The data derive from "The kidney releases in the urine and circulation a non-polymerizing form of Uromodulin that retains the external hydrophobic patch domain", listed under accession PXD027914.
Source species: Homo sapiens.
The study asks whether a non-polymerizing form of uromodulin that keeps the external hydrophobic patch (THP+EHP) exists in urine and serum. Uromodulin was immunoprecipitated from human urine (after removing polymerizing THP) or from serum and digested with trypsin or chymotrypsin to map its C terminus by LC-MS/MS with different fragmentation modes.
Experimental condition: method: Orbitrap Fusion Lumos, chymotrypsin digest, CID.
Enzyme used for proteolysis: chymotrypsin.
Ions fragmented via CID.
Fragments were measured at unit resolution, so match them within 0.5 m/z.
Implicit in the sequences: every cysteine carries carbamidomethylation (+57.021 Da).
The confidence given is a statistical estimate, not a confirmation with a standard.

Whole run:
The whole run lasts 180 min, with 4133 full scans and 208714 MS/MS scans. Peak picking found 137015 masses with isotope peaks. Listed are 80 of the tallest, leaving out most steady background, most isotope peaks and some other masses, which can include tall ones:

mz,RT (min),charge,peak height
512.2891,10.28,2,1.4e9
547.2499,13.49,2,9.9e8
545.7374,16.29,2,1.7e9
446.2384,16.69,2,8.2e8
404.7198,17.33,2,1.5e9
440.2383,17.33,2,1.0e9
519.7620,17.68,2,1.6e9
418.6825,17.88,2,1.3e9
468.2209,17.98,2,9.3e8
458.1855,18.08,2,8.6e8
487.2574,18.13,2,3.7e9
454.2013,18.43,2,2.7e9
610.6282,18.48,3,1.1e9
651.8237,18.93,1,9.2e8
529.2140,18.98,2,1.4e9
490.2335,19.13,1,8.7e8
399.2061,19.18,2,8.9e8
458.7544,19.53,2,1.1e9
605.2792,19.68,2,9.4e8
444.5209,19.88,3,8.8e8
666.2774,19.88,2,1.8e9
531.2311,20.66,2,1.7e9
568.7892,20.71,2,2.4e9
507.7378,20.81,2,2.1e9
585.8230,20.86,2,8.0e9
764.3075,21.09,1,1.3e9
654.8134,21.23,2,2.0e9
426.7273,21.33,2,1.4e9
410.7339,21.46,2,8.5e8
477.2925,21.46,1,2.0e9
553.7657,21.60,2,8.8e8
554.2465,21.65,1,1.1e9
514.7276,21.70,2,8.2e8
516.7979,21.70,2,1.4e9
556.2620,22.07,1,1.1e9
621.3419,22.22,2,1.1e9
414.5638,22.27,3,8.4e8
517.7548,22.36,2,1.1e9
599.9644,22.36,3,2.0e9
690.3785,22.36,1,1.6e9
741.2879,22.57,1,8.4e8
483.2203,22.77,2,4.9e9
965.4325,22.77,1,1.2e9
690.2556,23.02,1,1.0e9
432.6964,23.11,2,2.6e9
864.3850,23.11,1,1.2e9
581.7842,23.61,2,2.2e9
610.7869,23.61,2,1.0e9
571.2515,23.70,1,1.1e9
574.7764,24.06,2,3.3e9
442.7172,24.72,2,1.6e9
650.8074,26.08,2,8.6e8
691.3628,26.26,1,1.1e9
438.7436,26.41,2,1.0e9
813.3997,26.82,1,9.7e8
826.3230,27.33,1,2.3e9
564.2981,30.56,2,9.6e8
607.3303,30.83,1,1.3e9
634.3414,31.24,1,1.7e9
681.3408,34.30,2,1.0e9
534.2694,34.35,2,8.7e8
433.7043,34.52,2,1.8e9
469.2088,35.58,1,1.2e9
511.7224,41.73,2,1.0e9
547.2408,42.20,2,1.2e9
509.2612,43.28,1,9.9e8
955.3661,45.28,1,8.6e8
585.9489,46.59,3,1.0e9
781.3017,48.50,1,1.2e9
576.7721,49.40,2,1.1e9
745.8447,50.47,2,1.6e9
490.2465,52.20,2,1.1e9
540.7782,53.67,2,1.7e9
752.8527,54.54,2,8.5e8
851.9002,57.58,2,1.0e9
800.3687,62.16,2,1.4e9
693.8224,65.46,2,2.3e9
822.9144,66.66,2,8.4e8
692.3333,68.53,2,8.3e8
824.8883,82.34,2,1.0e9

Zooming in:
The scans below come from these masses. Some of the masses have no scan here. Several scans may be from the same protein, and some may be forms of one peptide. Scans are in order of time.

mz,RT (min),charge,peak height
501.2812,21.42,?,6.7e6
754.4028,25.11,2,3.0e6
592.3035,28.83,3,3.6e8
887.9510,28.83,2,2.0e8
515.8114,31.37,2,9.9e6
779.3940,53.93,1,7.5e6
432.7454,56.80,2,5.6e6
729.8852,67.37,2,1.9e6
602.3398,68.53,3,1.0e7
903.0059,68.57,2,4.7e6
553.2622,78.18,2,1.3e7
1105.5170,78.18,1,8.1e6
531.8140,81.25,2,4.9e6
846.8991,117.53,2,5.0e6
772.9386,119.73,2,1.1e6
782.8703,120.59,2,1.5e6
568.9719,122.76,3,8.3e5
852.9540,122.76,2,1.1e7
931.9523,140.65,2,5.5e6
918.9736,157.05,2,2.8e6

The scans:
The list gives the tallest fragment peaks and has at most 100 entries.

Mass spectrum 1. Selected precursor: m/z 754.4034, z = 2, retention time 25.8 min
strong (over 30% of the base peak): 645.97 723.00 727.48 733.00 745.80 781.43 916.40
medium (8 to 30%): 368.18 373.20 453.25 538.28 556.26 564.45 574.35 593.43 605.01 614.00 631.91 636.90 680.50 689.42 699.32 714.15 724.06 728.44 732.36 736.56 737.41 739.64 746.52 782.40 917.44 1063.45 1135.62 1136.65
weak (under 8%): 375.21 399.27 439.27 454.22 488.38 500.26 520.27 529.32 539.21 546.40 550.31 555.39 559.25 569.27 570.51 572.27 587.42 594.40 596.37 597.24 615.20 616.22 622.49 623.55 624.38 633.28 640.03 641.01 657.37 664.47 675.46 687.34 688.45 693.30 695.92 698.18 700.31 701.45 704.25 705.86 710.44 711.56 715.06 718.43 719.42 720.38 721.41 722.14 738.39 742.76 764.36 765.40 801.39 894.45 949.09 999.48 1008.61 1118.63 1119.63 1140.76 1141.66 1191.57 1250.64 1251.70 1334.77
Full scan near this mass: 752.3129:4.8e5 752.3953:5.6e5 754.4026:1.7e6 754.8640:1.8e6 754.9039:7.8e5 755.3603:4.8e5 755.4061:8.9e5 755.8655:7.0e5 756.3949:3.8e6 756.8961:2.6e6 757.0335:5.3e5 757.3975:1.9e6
Assigned peaks: 373.20 [b3]; 500.26 [y4]; 569.27 [y5-H2O]; 587.42 [y5]; 596.37 [b5-H2O]; 710.44 [b6-NH3]; 727.48 [b6]; 728.44 [b6 13C]; 745.80 [prec-H2O++]; 764.36 [y7-NH3]; 781.43 [y7]; 782.40 [y7 13C]; 894.45 [y8]; 1008.61 [b9]; 1118.63 [y10-NH3]; 1135.62 [y10]; 1136.65 [y10 13C]; 1250.64 [y11]
Peptide: TRDQLLPPSPNNR - 99%

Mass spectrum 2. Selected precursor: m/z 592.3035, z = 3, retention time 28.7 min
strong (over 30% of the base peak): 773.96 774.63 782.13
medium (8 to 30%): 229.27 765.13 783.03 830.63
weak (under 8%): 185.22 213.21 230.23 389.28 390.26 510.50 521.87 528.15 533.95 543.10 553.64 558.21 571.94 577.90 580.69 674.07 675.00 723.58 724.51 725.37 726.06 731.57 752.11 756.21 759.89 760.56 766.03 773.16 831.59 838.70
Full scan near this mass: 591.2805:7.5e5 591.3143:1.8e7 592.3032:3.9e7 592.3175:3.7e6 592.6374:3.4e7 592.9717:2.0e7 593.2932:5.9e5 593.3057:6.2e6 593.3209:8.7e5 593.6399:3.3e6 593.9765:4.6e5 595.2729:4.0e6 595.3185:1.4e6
Assigned peaks: 185.22 [a2]; 213.21 [b2]; 229.27 [y2]; 674.07 [y12++]; 723.58 [b13++]; 731.57 [y13++]; 765.13 [b14-H2O++]; 773.16 [y14-H2O++]; 773.96 [b14++]; 782.13 [y14++]; 830.63 [y7]; 831.59 [y7 13C]; 838.70 [y15++]
Peptide: VITDGRSDTQRDTTPL - 90%

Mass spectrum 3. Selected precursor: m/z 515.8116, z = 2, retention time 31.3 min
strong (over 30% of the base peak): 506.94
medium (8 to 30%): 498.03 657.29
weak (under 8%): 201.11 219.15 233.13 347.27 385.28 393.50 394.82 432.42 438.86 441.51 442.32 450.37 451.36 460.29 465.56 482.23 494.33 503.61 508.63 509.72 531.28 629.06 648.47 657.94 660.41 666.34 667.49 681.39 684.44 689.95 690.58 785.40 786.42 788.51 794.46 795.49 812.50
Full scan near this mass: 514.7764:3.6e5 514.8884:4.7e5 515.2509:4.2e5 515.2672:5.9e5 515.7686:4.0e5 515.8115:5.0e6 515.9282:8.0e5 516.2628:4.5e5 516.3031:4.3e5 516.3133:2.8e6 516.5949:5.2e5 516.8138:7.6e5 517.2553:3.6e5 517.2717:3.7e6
Assigned peaks: 219.15 [y2]; 347.27 [y3]; 394.82 [y7++]; 451.36 [y8++]; 506.94 [prec-H2O++]; 660.41 [y6]; 666.34 [b6-H2O]; 667.49 [b6-H2O 13C]; 684.44 [b6]; 794.46 [b7-H2O]; 812.50 [b7]
Peptide: ELKEAIKSL - 99%

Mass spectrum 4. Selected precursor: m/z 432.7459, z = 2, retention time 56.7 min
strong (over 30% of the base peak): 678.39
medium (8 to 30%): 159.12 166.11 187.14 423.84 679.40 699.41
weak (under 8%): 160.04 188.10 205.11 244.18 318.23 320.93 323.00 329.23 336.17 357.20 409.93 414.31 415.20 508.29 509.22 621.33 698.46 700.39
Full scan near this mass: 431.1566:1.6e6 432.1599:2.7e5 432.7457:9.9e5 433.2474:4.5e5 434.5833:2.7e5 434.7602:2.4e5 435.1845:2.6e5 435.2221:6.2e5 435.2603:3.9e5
Assigned peaks: 159.12 [a2]; 166.11 [y1]; 187.14 [b2]; 244.18 [b3]; 329.23 [a4]; 357.20 [b4]; 423.84 [prec-H2O++]; 508.29 [y4]; 509.22 [y4 13C]; 678.39 [y6]; 679.40 [y6 13C]; 699.41 [b7]; 700.39 [b7 13C]
Peptide: SVGIKDVF - 99%

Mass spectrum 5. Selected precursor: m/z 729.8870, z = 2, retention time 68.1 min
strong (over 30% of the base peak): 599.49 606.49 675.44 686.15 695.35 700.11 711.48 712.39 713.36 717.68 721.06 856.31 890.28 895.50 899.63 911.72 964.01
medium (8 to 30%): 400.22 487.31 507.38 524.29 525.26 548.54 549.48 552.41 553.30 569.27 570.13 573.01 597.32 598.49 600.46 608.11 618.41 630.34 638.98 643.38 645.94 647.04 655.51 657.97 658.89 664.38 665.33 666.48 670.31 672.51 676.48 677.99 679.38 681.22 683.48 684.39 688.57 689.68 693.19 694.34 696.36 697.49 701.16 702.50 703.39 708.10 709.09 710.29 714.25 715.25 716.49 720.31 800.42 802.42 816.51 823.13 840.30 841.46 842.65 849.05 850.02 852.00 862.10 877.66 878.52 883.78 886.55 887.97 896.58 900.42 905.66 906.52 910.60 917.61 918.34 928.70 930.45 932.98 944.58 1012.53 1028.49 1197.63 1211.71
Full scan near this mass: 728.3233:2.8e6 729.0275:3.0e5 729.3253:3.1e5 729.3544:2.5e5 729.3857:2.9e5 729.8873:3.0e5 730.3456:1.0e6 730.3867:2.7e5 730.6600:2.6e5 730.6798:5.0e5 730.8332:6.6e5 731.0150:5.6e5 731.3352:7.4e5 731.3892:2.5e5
Assigned peaks: 487.31 [a5]; 606.49 [y12++]; 618.41 [y6]; 643.38 [b6]; 717.68 [y7]; 721.06 [prec-H2O++]; 816.51 [y8]; 841.46 [b8]; 944.58 [y9]; 1197.63 [b12]; 1211.71 [y12]
Peptide: CSPGIQVVSVGIKD - 90%

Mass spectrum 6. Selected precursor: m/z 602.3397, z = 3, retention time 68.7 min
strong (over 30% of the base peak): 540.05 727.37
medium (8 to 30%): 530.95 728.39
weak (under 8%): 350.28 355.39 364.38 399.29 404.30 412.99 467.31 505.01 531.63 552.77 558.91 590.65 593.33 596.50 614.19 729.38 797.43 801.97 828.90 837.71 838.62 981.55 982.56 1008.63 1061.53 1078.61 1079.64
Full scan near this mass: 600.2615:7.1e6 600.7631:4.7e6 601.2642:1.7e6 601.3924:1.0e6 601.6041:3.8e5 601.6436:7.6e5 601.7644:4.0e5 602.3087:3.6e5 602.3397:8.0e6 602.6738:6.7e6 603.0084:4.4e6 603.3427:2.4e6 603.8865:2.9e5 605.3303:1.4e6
Against scan 1, this peptide measures about 297.21 Da heavier. Recurring here: scan 1's b6 and b9. Shifted by that mass: scan 1's y4 to 797.43 (y7 here), y7 to 1078.61 (y10 here).
Assigned peaks: 364.38 [b6++]; 399.29 [y7++]; 412.99 [b7++]; 505.01 [b9++]; 530.95 [y10-H2O++]; 540.05 [y10++]; 727.37 [b6]; 728.39 [b6 13C]; 797.43 [y7]; 801.97 [b14++]; 837.71 [b15++]; 981.55 [y9]; 982.56 [y9 13C]; 1008.63 [b9]; 1078.61 [y10]; 1079.64 [y10 13C]
Peptide: TRDQLLPPSPNNRIAL - 90%

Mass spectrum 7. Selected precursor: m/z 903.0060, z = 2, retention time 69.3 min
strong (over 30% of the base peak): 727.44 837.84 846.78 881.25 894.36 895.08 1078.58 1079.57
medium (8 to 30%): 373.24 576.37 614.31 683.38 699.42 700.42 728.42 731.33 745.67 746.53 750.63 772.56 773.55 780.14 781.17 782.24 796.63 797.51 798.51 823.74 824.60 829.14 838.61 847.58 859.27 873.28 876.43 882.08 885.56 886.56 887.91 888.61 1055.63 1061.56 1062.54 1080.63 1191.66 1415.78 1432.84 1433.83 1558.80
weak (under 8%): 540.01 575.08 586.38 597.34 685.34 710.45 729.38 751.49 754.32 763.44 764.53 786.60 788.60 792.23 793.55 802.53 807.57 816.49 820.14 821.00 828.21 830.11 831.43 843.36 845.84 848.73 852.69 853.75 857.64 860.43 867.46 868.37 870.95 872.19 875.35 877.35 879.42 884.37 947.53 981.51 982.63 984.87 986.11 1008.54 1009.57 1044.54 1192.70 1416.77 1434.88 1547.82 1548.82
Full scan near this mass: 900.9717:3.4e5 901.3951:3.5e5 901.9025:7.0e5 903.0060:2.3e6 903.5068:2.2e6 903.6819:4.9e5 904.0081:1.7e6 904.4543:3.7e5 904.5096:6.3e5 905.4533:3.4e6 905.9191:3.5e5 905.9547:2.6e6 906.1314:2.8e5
Same neutral mass as scan 6, in a different charge state. Shared peaks include scan 6's b6, b9, b15++, y7, y9, y10 and y10++.
Assigned peaks: 373.24 [b3]; 540.01 [y10++]; 597.34 [b5-NH3]; 614.31 [b5]; 683.38 [y6-NH3]; 699.42 [a6]; 710.45 [b6-NH3]; 727.44 [b6]; 728.42 [b6 13C]; 745.67 [b13++]; 796.63 [a7]; 797.51 [y7]; 807.57 [b7-NH3]; 824.60 [b7]; 837.84 [b15++]; 852.69 [y15++]; 867.46 [y8-NH3]; 868.37 [y8-NH3 13C]; 884.37 [y8]; 894.36 [prec-H2O++]; 981.51 [y9]; 1008.54 [b9]; 1061.56 [y10-NH3]; 1062.54 [y10-NH3 13C]; 1078.58 [y10]; 1079.57 [y10 13C]; 1191.66 [y11]; 1192.70 [y11 13C]; 1415.78 [y13-NH3]; 1416.77 [y13-NH3 13C]; 1432.84 [y13]; 1433.83 [y13 13C]; 1547.82 [y14]
Peptide: TRDQLLPPSPNNRIAL - 99%

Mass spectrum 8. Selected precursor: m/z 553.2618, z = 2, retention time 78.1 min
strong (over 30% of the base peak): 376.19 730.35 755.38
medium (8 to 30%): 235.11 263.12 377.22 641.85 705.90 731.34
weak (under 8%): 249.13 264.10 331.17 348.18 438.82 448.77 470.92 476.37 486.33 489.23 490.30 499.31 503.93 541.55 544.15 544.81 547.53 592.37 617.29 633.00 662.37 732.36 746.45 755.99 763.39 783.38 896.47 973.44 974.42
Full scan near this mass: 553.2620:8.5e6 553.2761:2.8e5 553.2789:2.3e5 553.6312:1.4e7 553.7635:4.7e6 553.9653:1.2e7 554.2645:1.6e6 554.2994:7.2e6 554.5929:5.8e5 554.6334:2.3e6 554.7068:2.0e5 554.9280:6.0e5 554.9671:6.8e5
Assigned peaks: 235.11 [a2]; 263.12 [b2]; 348.18 [a3]; 376.19 [b3]; 377.22 [b3 13C]; 489.23 [y4]; 490.30 [y4 13C]; 617.29 [b6]; 730.35 [y7]; 731.34 [y7 13C]
Peptide: DFIPGSDQLN - 99%

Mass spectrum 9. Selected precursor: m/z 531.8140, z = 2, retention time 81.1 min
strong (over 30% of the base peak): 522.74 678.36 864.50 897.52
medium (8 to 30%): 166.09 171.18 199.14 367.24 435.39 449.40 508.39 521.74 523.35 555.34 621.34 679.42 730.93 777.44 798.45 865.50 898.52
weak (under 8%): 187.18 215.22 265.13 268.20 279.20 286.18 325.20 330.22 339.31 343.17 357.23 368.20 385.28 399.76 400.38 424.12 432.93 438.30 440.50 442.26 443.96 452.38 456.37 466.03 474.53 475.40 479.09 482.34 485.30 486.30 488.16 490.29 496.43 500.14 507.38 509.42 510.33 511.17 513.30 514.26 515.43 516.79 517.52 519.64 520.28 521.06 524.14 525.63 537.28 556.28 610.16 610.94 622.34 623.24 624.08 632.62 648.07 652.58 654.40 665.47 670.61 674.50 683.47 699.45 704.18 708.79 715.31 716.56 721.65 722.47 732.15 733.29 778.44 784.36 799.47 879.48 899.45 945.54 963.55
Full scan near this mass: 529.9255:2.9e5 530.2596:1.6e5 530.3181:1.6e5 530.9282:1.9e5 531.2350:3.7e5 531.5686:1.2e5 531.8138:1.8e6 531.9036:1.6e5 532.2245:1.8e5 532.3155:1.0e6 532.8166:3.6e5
Relative to scan 4, this peptide measures about 198.14 Da heavier. The peaks in common include scan 4's y1, y4 and y6. Shifted by that mass: that scan's b2 to 385.28 (b4 here), b3 to 442.26 (b5 here), b4 to 555.34 (b6 here), b7 to 897.52 (b9 here).
Assigned peaks: 166.09 [y1]; 171.18 [a2]; 199.14 [b2]; 268.20 [b3-H2O]; 286.18 [b3]; 357.23 [a4]; 367.24 [b4-H2O]; 385.28 [b4]; 442.26 [b5]; 449.40 [b9++]; 490.29 [y4-H2O]; 508.39 [y4]; 509.42 [y4 13C]; 522.74 [prec-H2O++]; 537.28 [b6-H2O]; 555.34 [b6]; 556.28 [b6 13C]; 621.34 [y5]; 622.34 [y5 13C]; 665.47 [b7-H2O]; 678.36 [y6]; 679.42 [y6 13C]; 683.47 [b7]; 777.44 [y7]; 778.44 [y7 13C]; 798.45 [b8]; 799.47 [b8 13C]; 864.50 [y8]; 865.50 [y8 13C]; 879.48 [b9-H2O]; 897.52 [b9]; 898.52 [b9 13C]
Peptide: VVSVGIKDVF - 99%

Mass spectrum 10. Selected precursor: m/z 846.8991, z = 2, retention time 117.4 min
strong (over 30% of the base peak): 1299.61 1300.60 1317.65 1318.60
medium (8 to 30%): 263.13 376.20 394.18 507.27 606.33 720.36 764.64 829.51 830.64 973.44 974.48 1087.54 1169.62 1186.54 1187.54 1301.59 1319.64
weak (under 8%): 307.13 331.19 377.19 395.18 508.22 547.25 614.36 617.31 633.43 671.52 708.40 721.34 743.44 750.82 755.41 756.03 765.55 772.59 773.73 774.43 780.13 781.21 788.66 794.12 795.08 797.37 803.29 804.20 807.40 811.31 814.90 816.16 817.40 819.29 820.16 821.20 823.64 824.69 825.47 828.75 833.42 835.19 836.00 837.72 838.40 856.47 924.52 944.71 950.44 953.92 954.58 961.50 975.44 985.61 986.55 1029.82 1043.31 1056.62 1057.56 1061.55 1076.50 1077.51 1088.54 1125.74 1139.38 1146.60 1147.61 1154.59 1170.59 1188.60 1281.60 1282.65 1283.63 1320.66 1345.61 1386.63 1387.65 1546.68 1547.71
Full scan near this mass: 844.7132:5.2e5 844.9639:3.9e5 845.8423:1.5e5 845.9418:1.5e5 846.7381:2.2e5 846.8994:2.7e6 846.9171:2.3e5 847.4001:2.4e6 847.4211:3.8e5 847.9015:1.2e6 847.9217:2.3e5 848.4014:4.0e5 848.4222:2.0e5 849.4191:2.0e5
Against scan 8, this peptide measures about 587.27 Da heavier. The peaks in common include that scan's b2, b3 and b6. Shifted by that mass: scan 8's y4 to 1076.50 (y9 here), y7 to 1317.65 (y12 here).
Assigned peaks: 263.13 [b2]; 307.13 [y2]; 376.20 [b3]; 394.18 [y3]; 395.18 [y3 13C]; 507.27 [y4]; 508.22 [y4 13C]; 606.33 [y5]; 617.31 [b6]; 720.36 [y6]; 721.34 [y6 13C]; 833.42 [y7]; 961.50 [y8]; 973.44 [b9]; 974.48 [b9 13C]; 1076.50 [y9]; 1077.51 [y9 13C]; 1087.54 [b10]; 1146.60 [y10-NH3]; 1147.61 [y10-NH3 13C]; 1169.62 [b11-NH3]; 1170.59 [b11-NH3 13C]; 1186.54 [b11]; 1281.60 [b12-H2O]; 1282.65 [b12-NH3]; 1283.63 [b12-NH3 13C]; 1299.61 [b12]; 1300.60 [y12-NH3]; 1301.59 [y12-NH3 13C]; 1317.65 [y12]; 1386.63 [b13]; 1387.65 [b13 13C]; 1546.68 [b14]
Peptide: DFIPGSDQLNVISCQ - 99%

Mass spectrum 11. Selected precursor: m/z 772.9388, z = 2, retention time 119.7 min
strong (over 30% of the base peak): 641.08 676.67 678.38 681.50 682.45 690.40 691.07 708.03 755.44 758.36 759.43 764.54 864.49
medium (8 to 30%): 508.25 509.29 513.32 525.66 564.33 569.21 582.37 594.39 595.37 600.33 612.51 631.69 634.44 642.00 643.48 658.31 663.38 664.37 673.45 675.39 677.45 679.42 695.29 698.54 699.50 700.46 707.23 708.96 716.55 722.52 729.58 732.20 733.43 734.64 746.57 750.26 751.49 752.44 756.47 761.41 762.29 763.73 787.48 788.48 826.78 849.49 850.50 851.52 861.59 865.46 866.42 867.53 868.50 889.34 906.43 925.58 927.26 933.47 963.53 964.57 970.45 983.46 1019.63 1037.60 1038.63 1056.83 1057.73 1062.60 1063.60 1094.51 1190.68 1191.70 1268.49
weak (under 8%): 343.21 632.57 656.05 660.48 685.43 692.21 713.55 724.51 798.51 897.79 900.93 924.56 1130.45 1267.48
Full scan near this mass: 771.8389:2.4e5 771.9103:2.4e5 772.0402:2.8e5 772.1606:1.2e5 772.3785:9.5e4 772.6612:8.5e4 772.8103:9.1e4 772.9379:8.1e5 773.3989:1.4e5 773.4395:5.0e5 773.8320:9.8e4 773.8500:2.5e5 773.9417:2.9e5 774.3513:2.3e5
Against scan 9, this peptide measures about 482.25 Da heavier. Shared peaks include scan 9's y4, y6 and y8. Moved by the same mass, divided by the ion's charge: scan 9's b2 to 681.50 (b7 here), b4 to 867.53 (b9 here), b5 to 924.56 (b10 here), b6 to 1037.60 (b11 here), b9++ to 690.40 (b14++ here).
Assigned peaks: 508.25 [y4]; 509.29 [y4 13C]; 564.33 [b6-H2O]; 582.37 [b6]; 641.08 [b13++]; 660.48 [y6-H2O]; 663.38 [b7-H2O]; 678.38 [y6]; 679.42 [y6 13C]; 681.50 [b7]; 690.40 [b14++]; 729.58 [y14++]; 849.49 [b9-H2O]; 850.50 [b9-NH3]; 864.49 [y8]; 865.46 [y8 13C]; 867.53 [b9]; 868.50 [b9 13C]; 924.56 [b10]; 963.53 [y9]; 964.57 [y9 13C]; 1019.63 [b11-H2O]; 1037.60 [b11]; 1062.60 [y10]; 1190.68 [y11]
Peptide: SPGIQVVSVGIKDVF - 99%

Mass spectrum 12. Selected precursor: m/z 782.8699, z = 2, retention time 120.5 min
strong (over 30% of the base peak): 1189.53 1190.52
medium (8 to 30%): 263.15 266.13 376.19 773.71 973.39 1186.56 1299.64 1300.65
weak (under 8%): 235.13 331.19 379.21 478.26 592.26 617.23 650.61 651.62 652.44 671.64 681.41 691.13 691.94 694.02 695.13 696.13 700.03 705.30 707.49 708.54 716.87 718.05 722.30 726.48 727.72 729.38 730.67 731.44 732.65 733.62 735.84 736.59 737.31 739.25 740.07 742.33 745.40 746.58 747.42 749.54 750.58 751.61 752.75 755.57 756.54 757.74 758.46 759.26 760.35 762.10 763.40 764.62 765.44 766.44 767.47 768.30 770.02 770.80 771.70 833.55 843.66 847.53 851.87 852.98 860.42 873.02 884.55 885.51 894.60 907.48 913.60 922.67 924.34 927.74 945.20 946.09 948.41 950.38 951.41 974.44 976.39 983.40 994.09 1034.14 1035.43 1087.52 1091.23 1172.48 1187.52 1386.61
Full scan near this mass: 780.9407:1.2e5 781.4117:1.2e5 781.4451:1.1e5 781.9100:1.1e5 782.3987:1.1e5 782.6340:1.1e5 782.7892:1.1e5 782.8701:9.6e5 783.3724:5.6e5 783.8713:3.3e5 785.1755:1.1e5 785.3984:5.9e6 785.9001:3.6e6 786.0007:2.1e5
Relative to scan 10, this peptide measures about 128.06 Da lighter. Shared peaks include scan 10's b2, b3, b6, b9, b10, b11, b12 and b13. Moved by the same mass: that scan's y3 to 266.13 (y2 here), y4 to 379.21 (y3 here), y5 to 478.26 (y4 here), y6 to 592.26 (y5 here), y7 to 705.30 (y6 here).
Assigned peaks: 235.13 [a2]; 263.15 [b2]; 266.13 [y2]; 376.19 [b3]; 379.21 [y3]; 478.26 [y4]; 592.26 [y5]; 617.23 [b6]; 705.30 [y6]; 773.71 [prec-H2O++]; 860.42 [b8]; 948.41 [y8]; 973.39 [b9]; 974.44 [b9 13C]; 1035.43 [y9]; 1087.52 [b10]; 1172.48 [y11-NH3]; 1186.56 [b11]; 1187.52 [b11 13C]; 1189.53 [y11]; 1190.52 [y11 13C]; 1299.64 [b12]; 1300.65 [b12 13C]; 1386.61 [b13]
Peptide: DFIPGSDQLNVISC - 99%

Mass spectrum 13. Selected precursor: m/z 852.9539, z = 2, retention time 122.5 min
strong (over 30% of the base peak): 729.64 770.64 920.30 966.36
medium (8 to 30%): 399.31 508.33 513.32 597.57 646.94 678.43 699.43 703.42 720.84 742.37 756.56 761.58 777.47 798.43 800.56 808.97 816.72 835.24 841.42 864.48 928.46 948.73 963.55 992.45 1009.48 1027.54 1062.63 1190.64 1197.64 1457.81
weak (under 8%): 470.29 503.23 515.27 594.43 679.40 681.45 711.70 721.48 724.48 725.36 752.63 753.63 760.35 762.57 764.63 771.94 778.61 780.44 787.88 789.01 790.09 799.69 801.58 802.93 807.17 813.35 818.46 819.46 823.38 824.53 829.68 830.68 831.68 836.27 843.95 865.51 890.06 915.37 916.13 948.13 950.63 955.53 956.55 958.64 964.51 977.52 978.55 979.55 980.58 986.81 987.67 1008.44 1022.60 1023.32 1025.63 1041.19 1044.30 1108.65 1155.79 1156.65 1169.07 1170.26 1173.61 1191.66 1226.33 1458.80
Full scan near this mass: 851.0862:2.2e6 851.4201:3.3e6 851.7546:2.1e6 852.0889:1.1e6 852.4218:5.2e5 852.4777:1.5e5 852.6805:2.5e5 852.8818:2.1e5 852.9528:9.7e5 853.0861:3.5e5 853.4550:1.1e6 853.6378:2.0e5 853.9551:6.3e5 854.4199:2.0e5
Against scan 11, the neutral mass is about 160.03 Da heavier. The peaks in common include that scan's y4, y6, y8, y9, y10, y11 and y14++. Shifted by that mass, divided by the ion's charge: scan 11's b6 to 742.37 (b7 here), b7 to 841.42 (b8 here), b9 to 1027.54 (b10 here), b11 to 1197.64 (b12 here), b14++ to 770.64 (b15++ here).
Assigned peaks: 508.33 [y4]; 515.27 [b5]; 678.43 [y6]; 679.40 [y6 13C]; 725.36 [b7-NH3]; 729.64 [y14++]; 742.37 [b7]; 770.64 [b15++]; 777.47 [y7]; 823.38 [b8-H2O]; 841.42 [b8]; 864.48 [y8]; 865.51 [y8 13C]; 928.46 [b9]; 963.55 [y9]; 964.51 [y9 13C]; 1009.48 [b10-H2O]; 1027.54 [b10]; 1062.63 [y10]; 1173.61 [y11-NH3]; 1190.64 [y11]; 1191.66 [y11 13C]; 1197.64 [b12]; 1457.81 [y14]; 1458.80 [y14 13C]
Peptide: CSPGIQVVSVGIKDVF - 99%

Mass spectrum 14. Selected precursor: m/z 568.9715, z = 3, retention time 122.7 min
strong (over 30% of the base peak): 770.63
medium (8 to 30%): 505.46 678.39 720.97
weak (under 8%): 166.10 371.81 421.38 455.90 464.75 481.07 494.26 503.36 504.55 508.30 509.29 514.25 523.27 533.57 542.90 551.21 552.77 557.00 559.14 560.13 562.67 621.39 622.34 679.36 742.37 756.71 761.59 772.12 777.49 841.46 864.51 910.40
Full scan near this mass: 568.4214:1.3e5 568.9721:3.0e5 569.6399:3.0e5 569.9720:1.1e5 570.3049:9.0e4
Same neutral mass as scan 13, in a different charge state and at about the same time. The peaks in common include scan 13's b7, b8, b15++, y4, y6, y7 and y8.
Assigned peaks: 166.10 [y1]; 421.38 [b8++]; 455.90 [b9-H2O++]; 464.75 [b9++]; 505.46 [b10-H2O++]; 508.30 [y4]; 514.25 [b10++]; 542.90 [b11++]; 621.39 [y5]; 622.34 [y5 13C]; 678.39 [y6]; 679.36 [y6 13C]; 742.37 [b7]; 761.59 [b15-H2O++]; 770.63 [b15++]; 777.49 [y7]; 841.46 [b8]; 864.51 [y8]
Peptide: CSPGIQVVSVGIKDVF - 99%

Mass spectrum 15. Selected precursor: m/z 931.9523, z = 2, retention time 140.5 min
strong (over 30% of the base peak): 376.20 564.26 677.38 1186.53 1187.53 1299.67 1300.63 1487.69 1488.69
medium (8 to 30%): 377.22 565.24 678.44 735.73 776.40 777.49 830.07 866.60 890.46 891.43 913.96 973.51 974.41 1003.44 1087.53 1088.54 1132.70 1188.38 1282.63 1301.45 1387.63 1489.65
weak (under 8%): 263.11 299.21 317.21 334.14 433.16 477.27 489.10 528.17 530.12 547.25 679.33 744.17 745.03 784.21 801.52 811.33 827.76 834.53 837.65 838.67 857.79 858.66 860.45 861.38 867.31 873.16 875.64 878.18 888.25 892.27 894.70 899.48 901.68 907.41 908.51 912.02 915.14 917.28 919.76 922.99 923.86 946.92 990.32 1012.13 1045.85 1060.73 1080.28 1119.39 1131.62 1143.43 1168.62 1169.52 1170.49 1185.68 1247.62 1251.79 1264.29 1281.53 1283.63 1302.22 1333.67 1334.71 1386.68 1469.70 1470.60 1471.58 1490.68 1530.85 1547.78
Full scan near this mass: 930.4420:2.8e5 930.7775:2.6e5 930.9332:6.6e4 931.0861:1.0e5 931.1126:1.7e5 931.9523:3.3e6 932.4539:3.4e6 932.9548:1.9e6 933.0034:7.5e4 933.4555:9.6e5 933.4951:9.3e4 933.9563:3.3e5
Against scan 10, the neutral mass is about 170.11 Da heavier. The peaks in common include that scan's b2, b3, b9, b10, b11, b12 and b13. Shifted by that mass: that scan's y2 to 477.27 (y4 here), y3 to 564.26 (y5 here), y4 to 677.38 (y6 here), y5 to 776.40 (y7 here), y6 to 890.46 (y8 here).
Assigned peaks: 263.11 [b2]; 299.21 [y3-H2O]; 317.21 [y3]; 376.20 [b3]; 377.22 [b3 13C]; 477.27 [y4]; 547.25 [y5-NH3]; 564.26 [y5]; 565.24 [y5 13C]; 677.38 [y6]; 678.44 [y6 13C]; 776.40 [y7]; 777.49 [y7 13C]; 860.45 [b8]; 890.46 [y8]; 891.43 [y8 13C]; 922.99 [prec-H2O++]; 973.51 [b9]; 1003.44 [y9]; 1087.53 [b10]; 1088.54 [b10 13C]; 1131.62 [y10]; 1168.62 [b11-H2O]; 1169.52 [b11-NH3]; 1170.49 [b11-NH3 13C]; 1186.53 [b11]; 1282.63 [b12-NH3]; 1283.63 [b12-NH3 13C]; 1299.67 [b12]; 1300.63 [b12 13C]; 1333.67 [y12]; 1334.71 [y12 13C]; 1386.68 [b13]; 1469.70 [y14-H2O]; 1487.69 [y14]; 1488.69 [y14 13C]
Peptide: DFIPGSDQLNVISCQGL - 99%

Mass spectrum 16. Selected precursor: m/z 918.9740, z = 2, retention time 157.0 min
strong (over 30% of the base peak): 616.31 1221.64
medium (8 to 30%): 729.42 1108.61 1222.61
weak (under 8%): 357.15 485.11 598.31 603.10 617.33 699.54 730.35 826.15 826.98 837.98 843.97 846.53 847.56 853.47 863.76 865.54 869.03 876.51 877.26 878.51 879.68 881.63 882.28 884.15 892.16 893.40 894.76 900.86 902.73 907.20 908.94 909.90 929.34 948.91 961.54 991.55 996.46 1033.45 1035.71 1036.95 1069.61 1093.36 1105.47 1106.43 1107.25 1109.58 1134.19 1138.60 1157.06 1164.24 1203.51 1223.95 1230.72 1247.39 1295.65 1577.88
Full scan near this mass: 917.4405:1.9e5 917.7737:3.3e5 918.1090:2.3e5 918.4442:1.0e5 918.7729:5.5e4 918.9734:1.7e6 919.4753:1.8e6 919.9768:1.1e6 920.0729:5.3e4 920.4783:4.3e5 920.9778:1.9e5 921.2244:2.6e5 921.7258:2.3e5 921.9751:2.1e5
Assigned peaks: 598.31 [y6-H2O]; 616.31 [y6]; 617.33 [y6 13C]; 699.54 [b7]; 729.42 [y7]; 730.35 [y7 13C]; 826.15 [y15++]; 846.53 [b8]; 847.56 [b8 13C]; 853.47 [b16++]; 876.51 [y8]; 961.54 [b9]; 991.55 [y9]; 1108.61 [b10]; 1109.58 [b10 13C]; 1138.60 [y10]; 1221.64 [b11]; 1222.61 [b11 13C]
Peptide: SVGIKDVFDFIPGSDQL - 99%

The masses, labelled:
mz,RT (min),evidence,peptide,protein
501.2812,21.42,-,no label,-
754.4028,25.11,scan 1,TRDQLLPPSPNNR,COL6A1
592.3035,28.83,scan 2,VITDGRSDTQRDTTPL,COL6A1
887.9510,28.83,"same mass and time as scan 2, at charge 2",VITDGRSDTQRDTTPL,COL6A1
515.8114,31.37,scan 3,ELKEAIKSL,COL6A1
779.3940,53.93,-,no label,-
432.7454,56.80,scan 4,SVGIKDVF,COL6A1
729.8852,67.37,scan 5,CSPGIQVVSVGIKD,COL6A1
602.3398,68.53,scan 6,TRDQLLPPSPNNRIAL,COL6A1
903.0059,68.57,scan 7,TRDQLLPPSPNNRIAL,COL6A1
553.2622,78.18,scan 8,DFIPGSDQLN,COL6A1
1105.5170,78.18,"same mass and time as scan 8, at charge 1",DFIPGSDQLN,COL6A1
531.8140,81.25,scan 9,VVSVGIKDVF,COL6A1
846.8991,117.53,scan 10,DFIPGSDQLNVISCQ,COL6A1
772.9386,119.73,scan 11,SPGIQVVSVGIKDVF,COL6A1
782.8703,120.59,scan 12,DFIPGSDQLNVISC,COL6A1
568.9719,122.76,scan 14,CSPGIQVVSVGIKDVF,COL6A1
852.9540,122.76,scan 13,CSPGIQVVSVGIKDVF,COL6A1
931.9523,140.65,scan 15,DFIPGSDQLNVISCQGL,COL6A1
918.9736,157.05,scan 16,SVGIKDVFDFIPGSDQL,COL6A1

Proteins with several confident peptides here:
- Scans 1, 2, 3, 4, 5, 6, 7, 8, 9, 10, 11, 12, 13, 14, 15 and 16: 14 peptides of Collagen alpha-1(VI) chain (COL6A1, P12109). These scans cover residues 686-694, 710-741 and 745-777 of its 1028 residues.